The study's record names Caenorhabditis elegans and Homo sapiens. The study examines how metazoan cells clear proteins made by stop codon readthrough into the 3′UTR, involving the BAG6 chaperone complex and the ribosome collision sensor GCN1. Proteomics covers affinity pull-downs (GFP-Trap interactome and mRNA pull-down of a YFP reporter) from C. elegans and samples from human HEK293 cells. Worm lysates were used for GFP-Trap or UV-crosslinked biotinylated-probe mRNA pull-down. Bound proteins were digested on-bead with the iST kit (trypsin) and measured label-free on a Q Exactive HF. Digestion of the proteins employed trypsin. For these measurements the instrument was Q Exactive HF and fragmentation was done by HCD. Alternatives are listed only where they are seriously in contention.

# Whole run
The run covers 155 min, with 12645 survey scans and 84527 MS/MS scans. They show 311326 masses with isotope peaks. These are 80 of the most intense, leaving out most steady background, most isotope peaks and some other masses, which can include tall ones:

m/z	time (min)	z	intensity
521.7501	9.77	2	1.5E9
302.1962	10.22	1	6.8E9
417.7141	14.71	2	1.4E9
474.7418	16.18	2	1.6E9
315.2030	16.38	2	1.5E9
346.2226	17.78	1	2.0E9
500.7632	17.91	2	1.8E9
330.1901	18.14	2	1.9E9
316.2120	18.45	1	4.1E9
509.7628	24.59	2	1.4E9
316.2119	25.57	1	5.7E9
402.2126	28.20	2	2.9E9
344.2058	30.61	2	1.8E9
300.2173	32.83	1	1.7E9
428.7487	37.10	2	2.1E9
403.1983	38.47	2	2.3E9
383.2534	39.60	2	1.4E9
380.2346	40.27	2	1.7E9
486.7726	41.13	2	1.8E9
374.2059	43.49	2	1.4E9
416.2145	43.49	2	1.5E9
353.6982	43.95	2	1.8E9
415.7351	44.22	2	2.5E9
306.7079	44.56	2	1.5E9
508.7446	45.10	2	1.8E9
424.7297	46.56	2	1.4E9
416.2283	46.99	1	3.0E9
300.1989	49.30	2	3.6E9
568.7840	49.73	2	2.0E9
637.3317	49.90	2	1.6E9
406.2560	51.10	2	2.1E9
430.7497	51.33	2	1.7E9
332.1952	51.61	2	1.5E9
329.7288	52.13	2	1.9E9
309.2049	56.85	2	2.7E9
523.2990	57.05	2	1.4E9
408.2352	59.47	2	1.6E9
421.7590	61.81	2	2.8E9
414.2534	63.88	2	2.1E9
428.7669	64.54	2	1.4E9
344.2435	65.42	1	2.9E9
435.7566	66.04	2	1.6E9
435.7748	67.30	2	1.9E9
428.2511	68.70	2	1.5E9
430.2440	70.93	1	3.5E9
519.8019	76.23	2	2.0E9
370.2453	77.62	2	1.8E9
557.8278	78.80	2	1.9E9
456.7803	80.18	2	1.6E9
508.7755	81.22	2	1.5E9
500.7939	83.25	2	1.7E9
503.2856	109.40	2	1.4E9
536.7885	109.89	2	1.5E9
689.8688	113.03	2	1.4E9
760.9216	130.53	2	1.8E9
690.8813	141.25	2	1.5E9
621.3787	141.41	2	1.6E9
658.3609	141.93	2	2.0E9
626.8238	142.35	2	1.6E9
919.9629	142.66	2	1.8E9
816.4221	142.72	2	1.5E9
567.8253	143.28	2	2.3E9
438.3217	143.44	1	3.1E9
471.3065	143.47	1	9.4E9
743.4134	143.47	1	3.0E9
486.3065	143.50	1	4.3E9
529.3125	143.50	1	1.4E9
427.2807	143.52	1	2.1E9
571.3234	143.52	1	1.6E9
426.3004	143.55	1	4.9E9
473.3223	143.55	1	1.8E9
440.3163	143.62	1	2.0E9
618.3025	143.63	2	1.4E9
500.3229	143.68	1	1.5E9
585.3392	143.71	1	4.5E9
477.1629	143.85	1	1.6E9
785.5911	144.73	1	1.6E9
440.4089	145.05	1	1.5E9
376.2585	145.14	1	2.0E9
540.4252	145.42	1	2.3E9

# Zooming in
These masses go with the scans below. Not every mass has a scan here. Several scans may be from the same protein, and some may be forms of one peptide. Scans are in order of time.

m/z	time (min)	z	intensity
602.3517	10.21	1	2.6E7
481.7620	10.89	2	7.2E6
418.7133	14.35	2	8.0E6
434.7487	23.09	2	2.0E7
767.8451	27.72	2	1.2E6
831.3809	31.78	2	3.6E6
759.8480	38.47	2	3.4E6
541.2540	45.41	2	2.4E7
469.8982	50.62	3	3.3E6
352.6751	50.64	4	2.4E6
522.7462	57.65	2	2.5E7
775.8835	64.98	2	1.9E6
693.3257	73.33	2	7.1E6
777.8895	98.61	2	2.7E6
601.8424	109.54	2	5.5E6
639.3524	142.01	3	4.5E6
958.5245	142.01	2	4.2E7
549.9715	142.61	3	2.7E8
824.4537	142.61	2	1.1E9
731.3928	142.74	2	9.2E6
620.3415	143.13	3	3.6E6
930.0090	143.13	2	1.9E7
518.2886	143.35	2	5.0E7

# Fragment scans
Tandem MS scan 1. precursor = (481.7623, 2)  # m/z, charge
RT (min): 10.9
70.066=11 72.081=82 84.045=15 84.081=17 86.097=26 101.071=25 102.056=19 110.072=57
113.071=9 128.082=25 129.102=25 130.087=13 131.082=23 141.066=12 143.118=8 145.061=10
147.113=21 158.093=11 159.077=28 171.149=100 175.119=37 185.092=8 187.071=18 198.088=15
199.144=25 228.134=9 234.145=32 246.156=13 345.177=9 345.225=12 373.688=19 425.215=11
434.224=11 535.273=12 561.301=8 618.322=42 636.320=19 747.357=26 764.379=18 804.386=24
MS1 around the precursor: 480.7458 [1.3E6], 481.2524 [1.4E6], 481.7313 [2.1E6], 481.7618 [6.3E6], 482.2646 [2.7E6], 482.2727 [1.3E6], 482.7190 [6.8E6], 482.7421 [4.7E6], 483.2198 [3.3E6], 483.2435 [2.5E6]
Candidates:
1. VVQTTAESK | confident
Source protein: Intramembrane protease 2 (imp-2, P49049)
Peaks accounted for:
  171.149 a2
  72.081 immonium V
  234.145 y2
  747.357 y7-17
  101.071 immonium Q
  199.144 b2
  129.102 y1-18
  147.113 y1
  373.688 y7-18^2+
  636.320 y6
  102.056 immonium E
  764.379 y7
  84.081 immonium K-17
  84.045 immonium E-18
  130.087 y1-17
  535.273 y5
  434.224 y4
  228.134 int VQ
  345.177 y3-18
Probable second peptide in the scan: ASGEGSEVAR/2 at m/z 481.73, with b2 159.077, y1 175.119, y2 246.156, y3 345.225, y5 561.301, y6 618.322, y8 804.386

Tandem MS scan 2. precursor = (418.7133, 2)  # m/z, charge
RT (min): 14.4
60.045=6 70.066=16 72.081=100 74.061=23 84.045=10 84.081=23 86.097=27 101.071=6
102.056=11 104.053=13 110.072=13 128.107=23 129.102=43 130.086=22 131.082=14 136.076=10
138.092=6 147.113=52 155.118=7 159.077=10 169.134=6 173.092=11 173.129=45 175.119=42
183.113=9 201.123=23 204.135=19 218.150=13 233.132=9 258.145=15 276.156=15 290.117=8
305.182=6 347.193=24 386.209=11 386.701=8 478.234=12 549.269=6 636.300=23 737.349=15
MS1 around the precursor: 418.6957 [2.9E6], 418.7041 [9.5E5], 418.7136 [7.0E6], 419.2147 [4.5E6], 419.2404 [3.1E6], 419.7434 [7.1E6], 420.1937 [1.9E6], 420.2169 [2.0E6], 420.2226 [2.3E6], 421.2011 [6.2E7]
Candidates:
1. VTSAMAEK | confident
Source protein: SURF6 homolog gldi-11 (gldi-11, Q23525)
Peaks accounted for:
  72.081 immonium V
  147.113 y1
  173.129 a2
  129.102 y1-18
  347.193 y3
  74.061 immonium T
  201.123 b2
  84.081 immonium K-17
  636.300 y6
  130.086 y1-17
  258.145 y2-18
  737.349 y7
  276.156 y2
  131.082 int SA-28
  104.053 immonium M
  478.234 y4
  102.056 immonium E
  159.077 int SA
  84.045 immonium E-18
  183.113 b2-18
  290.117 int SAM
  549.269 y5
  60.045 immonium S

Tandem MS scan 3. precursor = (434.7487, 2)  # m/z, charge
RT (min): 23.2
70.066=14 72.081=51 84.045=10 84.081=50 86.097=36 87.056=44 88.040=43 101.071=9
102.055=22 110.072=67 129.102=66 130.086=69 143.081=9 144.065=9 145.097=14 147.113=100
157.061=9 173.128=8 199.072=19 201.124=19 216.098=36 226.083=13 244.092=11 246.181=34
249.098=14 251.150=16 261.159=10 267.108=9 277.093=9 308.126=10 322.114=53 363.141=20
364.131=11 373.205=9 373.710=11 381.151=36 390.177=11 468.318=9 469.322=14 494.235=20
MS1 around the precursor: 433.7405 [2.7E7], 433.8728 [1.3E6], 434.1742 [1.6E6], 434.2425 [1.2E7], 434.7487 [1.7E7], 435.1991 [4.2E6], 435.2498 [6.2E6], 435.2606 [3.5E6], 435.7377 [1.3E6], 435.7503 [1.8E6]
Candidates: unidentified

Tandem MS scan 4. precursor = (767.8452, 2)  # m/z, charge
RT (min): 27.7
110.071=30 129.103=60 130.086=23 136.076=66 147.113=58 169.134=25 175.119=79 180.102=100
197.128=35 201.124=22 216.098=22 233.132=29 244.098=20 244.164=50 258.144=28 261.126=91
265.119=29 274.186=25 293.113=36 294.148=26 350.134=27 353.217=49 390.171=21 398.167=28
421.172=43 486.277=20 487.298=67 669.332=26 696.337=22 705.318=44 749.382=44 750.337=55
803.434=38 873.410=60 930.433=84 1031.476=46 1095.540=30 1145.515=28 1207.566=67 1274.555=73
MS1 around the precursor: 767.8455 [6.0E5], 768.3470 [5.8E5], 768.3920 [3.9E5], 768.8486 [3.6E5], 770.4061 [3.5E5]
Candidates:
1. LM(+15.99)ENTGPASEEGQR | confident
Source protein: FHA domain-containing protein (slmp-1, U4PEB6)
Peaks accounted for:
  261.126 b2
  930.433 y9
  175.119 y1
  1274.555 y12
  873.410 y8
  1031.476 y10
  705.318 y6
  197.128 b2-64
  233.132 a2
  1145.515 y11
  390.171 b3

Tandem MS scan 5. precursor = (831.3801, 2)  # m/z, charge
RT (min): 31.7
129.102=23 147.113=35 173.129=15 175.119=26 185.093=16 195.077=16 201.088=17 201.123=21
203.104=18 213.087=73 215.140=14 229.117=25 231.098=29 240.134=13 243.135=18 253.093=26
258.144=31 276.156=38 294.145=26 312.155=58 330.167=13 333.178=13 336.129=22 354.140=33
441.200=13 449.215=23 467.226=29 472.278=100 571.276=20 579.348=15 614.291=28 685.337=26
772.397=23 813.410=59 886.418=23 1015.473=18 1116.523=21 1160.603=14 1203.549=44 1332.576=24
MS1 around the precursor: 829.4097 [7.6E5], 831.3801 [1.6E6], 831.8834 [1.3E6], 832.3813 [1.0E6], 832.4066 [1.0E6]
Candidates:
1. ETVESTENGNEPVEK | confident
Source protein: SURF6 homolog gldi-11 (gldi-11, Q23525)
Peaks accounted for:
  472.278 y4
  213.087 b2-18
  312.155 b3-18
  1203.549 y11
  276.156 y2
  147.113 y1
  258.144 y2-18
  231.098 b2
  229.117 int VE
  129.102 y1-18
  201.123 int TV
  1116.523 y10
  1015.473 y9
  203.104 a2
  173.129 int TV-28
  441.200 b4-18
  330.167 b3

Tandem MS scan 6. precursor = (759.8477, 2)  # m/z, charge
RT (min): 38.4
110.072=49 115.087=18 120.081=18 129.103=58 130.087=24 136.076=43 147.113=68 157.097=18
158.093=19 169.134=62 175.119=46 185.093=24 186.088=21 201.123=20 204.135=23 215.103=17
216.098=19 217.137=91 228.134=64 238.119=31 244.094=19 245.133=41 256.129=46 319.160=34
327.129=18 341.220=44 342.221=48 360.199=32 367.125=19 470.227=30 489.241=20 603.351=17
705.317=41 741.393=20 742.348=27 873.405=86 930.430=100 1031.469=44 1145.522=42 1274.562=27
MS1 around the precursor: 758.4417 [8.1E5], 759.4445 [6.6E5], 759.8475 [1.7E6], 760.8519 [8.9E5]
Against scan 4, the neutral mass is about 15.99 Da lighter. Shared peaks include scan 4's y1, y6, y8, y9, y10, y11 and y12. Shifted by that mass: that scan's b2 to 245.133.
Candidates:
1. LMENTGPASEEGQR | confident
Source protein: FHA domain-containing protein (slmp-1, U4PEB6)
Peaks accounted for:
  930.430 y9
  217.137 a2
  873.405 y8
  175.119 y1
  256.129 int TGP
  1031.469 y10
  1145.522 y11
  705.317 y6
  245.133 b2
  360.199 y3
  238.119 int TGP-18
  1274.562 y12
  489.241 y4
  158.093 y1-17

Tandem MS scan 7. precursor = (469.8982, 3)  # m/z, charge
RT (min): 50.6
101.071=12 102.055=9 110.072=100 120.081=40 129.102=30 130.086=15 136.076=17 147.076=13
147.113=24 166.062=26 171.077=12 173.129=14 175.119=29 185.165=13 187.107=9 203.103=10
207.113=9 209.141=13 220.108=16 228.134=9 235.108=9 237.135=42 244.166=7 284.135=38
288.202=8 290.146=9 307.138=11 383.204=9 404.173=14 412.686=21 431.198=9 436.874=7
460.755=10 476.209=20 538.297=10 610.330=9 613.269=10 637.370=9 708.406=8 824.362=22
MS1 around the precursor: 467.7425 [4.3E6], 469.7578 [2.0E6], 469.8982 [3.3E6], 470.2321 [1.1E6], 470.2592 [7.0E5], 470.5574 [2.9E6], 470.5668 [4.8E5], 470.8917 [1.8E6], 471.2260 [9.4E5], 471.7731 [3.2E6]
Candidates:
1. VHFSLPNHGEDR | confident
Source protein: DUF3598 domain-containing protein (C05D2.8, O45136)
Peaks accounted for:
  110.072 immonium H
  237.135 b2
  120.081 immonium F
  175.119 y1
  824.362 y7
  412.686 y7^2+
  476.209 y4
  404.173 y7-17^2+
  209.141 a2
  307.138 y5^2+
  613.269 y5
  102.055 immonium E
  290.146 y2
  207.113 int FS-28
  235.108 int FS
  436.874 y11^3+

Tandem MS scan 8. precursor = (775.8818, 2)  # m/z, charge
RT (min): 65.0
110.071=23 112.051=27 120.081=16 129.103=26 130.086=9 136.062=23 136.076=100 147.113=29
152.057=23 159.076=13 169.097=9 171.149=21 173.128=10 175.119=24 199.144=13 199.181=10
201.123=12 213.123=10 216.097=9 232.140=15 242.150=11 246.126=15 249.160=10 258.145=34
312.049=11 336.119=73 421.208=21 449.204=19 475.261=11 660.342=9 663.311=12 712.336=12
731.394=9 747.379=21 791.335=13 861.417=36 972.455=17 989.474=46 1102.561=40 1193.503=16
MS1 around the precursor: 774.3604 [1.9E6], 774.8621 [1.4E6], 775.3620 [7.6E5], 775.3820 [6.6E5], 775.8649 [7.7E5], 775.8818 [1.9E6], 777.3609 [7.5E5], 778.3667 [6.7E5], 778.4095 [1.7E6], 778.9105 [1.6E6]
Candidates:
1. GDYIIQNSANSGVGR | confident
Source protein: Enoyl-[acyl-carrier-protein] reductase, mitochondrial (Y48A6B.9, Q9XXC8)
Peaks accounted for:
  136.076 immonium Y
  336.119 b3
  989.474 y10
  1102.561 y11
  861.417 y9
  175.119 y1
  747.379 y8
  421.208 a4
  449.204 b4
  972.455 y10-17
  232.140 y2
  159.076 int SA
  242.150 int IQ
  475.261 y5
  660.342 y7

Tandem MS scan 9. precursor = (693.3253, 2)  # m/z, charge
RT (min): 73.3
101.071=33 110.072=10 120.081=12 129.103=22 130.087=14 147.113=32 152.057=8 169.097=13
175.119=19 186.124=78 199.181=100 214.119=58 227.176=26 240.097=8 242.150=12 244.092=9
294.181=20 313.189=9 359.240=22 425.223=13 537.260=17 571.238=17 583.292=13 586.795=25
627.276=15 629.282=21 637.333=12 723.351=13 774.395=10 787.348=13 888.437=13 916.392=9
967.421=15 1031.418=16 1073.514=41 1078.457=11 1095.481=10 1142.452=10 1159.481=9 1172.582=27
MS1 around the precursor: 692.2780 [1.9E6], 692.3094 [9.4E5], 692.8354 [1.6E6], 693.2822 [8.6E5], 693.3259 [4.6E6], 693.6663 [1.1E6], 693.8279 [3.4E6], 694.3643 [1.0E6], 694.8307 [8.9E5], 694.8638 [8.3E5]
Candidates:
1. IIQN(+0.98)EGM(+15.99)SAMFK | confident
Source protein: ADP/ATP translocase (ant-1.1, O45865)
Peaks accounted for:
  199.181 a2
  101.071 immonium Q
  147.113 y1
  227.176 b2
  129.103 y1-18
  294.181 y2
  571.238 y10-18^2+
  1031.418 y9
  967.421 y9-64
  130.087 y1-17
  787.348 y7
  425.223 y3
  723.351 y7-64
  583.292 y5
  120.081 immonium F
  1095.481 y10-64
  1142.452 y10-17
  916.392 y8
  1159.481 y10

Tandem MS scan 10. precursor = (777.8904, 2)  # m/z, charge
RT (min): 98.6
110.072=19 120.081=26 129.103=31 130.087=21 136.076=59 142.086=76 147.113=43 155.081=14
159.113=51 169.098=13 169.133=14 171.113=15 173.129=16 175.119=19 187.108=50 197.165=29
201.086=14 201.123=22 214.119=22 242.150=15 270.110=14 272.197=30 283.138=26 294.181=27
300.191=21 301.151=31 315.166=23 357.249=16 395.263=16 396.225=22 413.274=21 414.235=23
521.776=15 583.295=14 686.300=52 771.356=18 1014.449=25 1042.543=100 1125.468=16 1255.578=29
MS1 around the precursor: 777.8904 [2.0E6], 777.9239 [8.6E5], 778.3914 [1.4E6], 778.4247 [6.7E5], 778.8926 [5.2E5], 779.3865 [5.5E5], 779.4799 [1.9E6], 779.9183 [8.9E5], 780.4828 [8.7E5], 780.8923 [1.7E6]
Compared with scan 9, the neutral mass is about 169.13 Da heavier. Shared peaks include that scan's y1, y2 and y5.
Candidates:
1. K(+58.01)IIQNEGMSAMFK | likely
Source protein: ADP/ATP translocase (ant-1.1, O45865), if the peptide is right
Peaks accounted for:
  159.113 a1
  147.113 y1
  129.103 y1-18
  272.197 a2
  1255.578 y11
  294.181 y2
  120.081 immonium F
  1014.449 y9
  300.191 b2
  130.087 y1-17
  413.274 b3
  771.356 y7
  1125.468 y10-17
  395.263 b3-18
  583.295 y5

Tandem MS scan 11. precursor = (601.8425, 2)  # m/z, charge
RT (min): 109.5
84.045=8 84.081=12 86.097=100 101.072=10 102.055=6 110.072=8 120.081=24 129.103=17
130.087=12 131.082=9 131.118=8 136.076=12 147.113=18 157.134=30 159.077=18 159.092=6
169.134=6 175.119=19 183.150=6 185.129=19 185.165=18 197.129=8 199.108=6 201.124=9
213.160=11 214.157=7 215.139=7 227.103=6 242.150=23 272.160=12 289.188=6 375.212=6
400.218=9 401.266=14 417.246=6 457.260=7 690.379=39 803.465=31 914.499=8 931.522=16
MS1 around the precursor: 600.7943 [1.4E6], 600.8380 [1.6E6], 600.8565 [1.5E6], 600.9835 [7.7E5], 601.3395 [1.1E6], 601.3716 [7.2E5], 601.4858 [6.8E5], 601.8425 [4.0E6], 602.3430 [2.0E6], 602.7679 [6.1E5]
Candidates:
1. SALQISSVLER | confident
Source protein: Enoyl-[acyl-carrier-protein] reductase, mitochondrial (Y48A6B.9, Q9XXC8)
Peaks accounted for:
  86.097 immonium L/I
  690.379 y6
  803.465 y7
  157.134 int AL-28
  242.150 int LQ
  185.129 int AL
  175.119 y1
  185.165 int VL-28
  159.077 b2
  931.522 y8
  272.160 b3
  213.160 int VL
  101.072 immonium Q
  131.082 a2
  400.218 b4
  201.124 int IS
  914.499 y8-17
  84.045 immonium E-18
  457.260 y8-18^2+
  214.157 int LQ-28
  102.055 immonium E
  417.246 y3

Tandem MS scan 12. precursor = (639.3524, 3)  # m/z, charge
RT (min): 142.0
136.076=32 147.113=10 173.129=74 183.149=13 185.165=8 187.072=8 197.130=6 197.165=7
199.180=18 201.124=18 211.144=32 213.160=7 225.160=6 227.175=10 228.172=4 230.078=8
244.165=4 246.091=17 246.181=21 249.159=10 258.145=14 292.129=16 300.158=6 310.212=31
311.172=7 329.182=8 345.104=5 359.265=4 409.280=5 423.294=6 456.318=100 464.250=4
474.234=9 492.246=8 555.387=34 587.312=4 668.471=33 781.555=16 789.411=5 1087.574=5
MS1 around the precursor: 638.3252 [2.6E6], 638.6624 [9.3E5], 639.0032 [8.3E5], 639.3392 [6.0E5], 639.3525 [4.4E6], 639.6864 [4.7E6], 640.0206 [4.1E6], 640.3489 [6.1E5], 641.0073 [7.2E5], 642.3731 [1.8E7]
Candidates:
1. SIGAYIDNDGEIIVPLVK | confident
Source protein: Signal peptidase complex subunit 2 (spcs-2, Q9XWW1)
Peaks accounted for:
  456.318 y4
  173.129 a2
  555.387 y5
  668.471 y6
  211.144 int PL
  136.076 immonium Y
  310.212 int IVP
  246.181 y2
  199.180 int II-28
  201.124 b2
  292.129 int GAY
  781.555 y7
  258.145 b3
  183.149 int PL-28
  227.175 int II
  147.113 y1
  474.234 b5-18
  185.165 int IV-28
  230.078 int DN
  187.072 int GE
  329.182 b4
  492.246 b5
  311.172 b4-18
  213.160 int IV
  300.158 int GEI
  197.130 int VP
  423.294 int IIVP
  409.280 int VPLV
  345.104 int DND
  464.250 a5
  228.172 y2-18
  359.265 y3

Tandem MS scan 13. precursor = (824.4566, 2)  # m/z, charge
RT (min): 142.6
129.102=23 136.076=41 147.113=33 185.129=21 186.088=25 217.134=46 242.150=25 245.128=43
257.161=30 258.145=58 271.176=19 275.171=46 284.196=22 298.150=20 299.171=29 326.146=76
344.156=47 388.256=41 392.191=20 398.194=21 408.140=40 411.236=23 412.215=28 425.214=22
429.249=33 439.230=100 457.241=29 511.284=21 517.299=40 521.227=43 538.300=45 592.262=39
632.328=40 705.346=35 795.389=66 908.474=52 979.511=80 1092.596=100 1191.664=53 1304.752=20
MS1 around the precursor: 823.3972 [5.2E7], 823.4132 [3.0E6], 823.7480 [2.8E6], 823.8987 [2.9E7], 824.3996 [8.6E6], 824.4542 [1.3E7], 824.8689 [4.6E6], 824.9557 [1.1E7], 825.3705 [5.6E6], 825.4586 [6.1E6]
Candidates:
1. GTGGALVLAIYDEIQK | confident
Source protein: ADP/ATP translocase (ant-1.1, O45865)
Peaks accounted for:
  439.230 b6-18
  1092.596 y9
  979.511 y8
  326.146 b5-18
  795.389 y6
  258.145 y2-17
  1191.664 y10
  908.474 y7
  344.156 b5
  275.171 y2
  538.300 b7-18
  521.227 int IYDE
  388.256 y3
  136.076 immonium Y
  632.328 y5
  517.299 y4
  408.140 int YDE
  429.249 a6
  147.113 y1
  257.161 y2-18
  457.241 b6
  299.171 int GGAL
  242.150 int IQ
  186.088 int GGA
  129.102 y1-18
  284.196 int ALV
  185.129 int AL
  1304.752 y11

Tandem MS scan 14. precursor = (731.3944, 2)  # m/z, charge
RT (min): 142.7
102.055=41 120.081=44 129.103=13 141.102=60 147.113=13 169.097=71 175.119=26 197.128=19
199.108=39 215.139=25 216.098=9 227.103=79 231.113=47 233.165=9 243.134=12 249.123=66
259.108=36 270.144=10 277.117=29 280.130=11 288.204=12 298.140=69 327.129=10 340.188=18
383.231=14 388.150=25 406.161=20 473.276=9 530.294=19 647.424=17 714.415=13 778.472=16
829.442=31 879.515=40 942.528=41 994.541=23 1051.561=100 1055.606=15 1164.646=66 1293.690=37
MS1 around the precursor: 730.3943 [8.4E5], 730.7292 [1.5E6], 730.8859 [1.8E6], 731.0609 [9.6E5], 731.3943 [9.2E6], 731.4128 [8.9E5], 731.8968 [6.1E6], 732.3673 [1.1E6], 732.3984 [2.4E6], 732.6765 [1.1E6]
Candidates:
1. APELGDTMFLVLR | confident
Source protein: Long chain fatty acid elongase 2 (elo-2, Q9XVQ9)
Peaks accounted for:
  1051.561 y9
  227.103 int PE
  169.097 b2
  298.140 b3
  1164.646 y10
  141.102 a2
  120.081 immonium F
  102.055 immonium E
  879.515 y7
  199.108 int PE-28
  1293.690 y11
  175.119 y1
  215.139 int EL-28
  994.541 y8
  340.188 int PEL
  647.424 y5
  778.472 y6
  288.204 y2
  243.134 int EL
  280.130 b3-18
  270.144 a3

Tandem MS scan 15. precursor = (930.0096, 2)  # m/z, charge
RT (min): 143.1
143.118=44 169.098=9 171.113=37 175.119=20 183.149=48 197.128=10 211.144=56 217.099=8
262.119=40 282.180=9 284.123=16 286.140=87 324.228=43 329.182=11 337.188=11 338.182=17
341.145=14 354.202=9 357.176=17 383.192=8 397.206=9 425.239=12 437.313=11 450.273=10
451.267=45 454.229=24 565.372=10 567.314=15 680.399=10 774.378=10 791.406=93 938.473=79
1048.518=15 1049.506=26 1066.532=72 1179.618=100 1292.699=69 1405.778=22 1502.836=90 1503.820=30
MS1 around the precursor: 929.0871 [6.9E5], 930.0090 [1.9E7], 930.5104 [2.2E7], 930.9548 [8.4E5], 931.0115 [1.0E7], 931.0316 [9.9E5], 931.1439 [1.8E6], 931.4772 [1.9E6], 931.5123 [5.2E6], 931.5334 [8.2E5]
Candidates:
1. GIDAPILLQFPQDIYR | confident
Source protein: Intramembrane protease 2 (imp-2, P49049)
Peaks accounted for:
  1179.618 y9
  791.406 y6
  1502.836 y12
  286.140 b3
  938.473 y7
  1066.532 y8
  1292.699 y10
  211.144 int PI
  183.149 int PI-28
  451.267 y3
  143.118 a2
  324.228 int PIL
  171.113 b2
  1503.820 b14-18
  1049.506 y8-17
  454.229 b5
  1405.778 y11
  175.119 y1
  338.182 y2
  357.176 b4
  284.123 int DAP
  567.314 b6
  1048.518 y8-18
  341.145 int PQD
  329.182 a4
  437.313 int PILL
  565.372 int PILLQ
  680.399 b7
  774.378 y6-17
  397.206 int IDAP
  282.180 int API
  169.098 int AP

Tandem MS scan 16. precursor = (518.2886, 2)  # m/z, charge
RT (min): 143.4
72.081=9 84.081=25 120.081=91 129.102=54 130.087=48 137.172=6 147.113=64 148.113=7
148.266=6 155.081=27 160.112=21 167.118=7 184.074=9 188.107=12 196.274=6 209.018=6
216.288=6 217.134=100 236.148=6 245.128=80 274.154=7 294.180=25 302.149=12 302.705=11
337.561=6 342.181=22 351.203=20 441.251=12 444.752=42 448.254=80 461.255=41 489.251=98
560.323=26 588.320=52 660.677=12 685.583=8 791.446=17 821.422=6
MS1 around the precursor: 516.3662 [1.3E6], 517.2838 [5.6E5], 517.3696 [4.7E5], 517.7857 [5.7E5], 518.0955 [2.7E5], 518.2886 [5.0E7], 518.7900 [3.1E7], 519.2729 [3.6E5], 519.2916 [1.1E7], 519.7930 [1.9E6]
Candidates:
1. LC(+57.02)SKVPGFK | probable
Source protein: Serpentine Receptor, class H (srh-274, P91118)
Peaks accounted for:
  489.251 b4
  120.081 immonium F
  448.254 y4
  245.128 b4^2+
  147.113 y1
  129.102 y1-18
  588.320 b5
  130.087 y1-17
  461.255 a4
  155.081 int PG
  560.323 a5
  294.180 y2
  84.081 immonium K-17
  351.203 y3
  302.149 int PGF
  72.081 immonium V

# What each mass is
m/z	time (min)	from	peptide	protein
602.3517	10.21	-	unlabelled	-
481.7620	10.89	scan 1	VVQTTAESK	imp-2
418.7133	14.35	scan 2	VTSAMAEK	gldi-11
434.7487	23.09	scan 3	unlabelled	-
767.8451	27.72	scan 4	LM(+15.99)ENTGPASEEGQR	slmp-1
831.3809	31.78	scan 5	ETVESTENGNEPVEK	gldi-11
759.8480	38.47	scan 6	LMENTGPASEEGQR	slmp-1
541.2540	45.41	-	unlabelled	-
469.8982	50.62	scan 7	VHFSLPNHGEDR	C05D2.8
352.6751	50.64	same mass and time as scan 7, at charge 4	VHFSLPNHGEDR	C05D2.8
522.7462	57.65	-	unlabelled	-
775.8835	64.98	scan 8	GDYIIQNSANSGVGR	Y48A6B.9
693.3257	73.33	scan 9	IIQN(+0.98)EGM(+15.99)SAMFK	ant-1.1
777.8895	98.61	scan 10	K(+58.01)IIQNEGMSAMFK (uncertain)	ant-1.1, if the peptide is right
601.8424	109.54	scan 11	SALQISSVLER	Y48A6B.9
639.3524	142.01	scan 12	SIGAYIDNDGEIIVPLVK	spcs-2
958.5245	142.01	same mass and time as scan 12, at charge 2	SIGAYIDNDGEIIVPLVK	spcs-2
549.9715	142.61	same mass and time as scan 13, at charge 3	GTGGALVLAIYDEIQK	ant-1.1
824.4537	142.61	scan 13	GTGGALVLAIYDEIQK	ant-1.1
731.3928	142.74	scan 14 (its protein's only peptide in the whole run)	APELGDTMFLVLR	elo-2 (rests on one peptide)
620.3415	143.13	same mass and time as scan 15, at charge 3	GIDAPILLQFPQDIYR	imp-2
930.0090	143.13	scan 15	GIDAPILLQFPQDIYR	imp-2
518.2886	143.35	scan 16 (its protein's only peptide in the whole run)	LC(+57.02)SKVPGFK	srh-274 (rests on one peptide)

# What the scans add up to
- Scans 1 and 15: 2 peptides of Intramembrane protease 2 (imp-2, P49049). These scans cover residues 322-337 and 371-379 of its 468 residues.
- Scans 2 and 5: 2 peptides of SURF6 homolog gldi-11 (gldi-11, Q23525). These scans cover residues 260-267 and 303-317 of its 472 residues.
- Scans 8 and 11: 2 peptides of Enoyl-[acyl-carrier-protein] reductase, mitochondrial (Y48A6B.9, Q9XXC8). These scans cover residues 148-162 and 232-242 of its 346 residues.
- Scans 9 and 13: 2 peptides of ADP/ATP translocase (ant-1.1, O45865). These scans cover residues 263-274 and 283-298 of its 300 residues. Scan 10 may belong here too.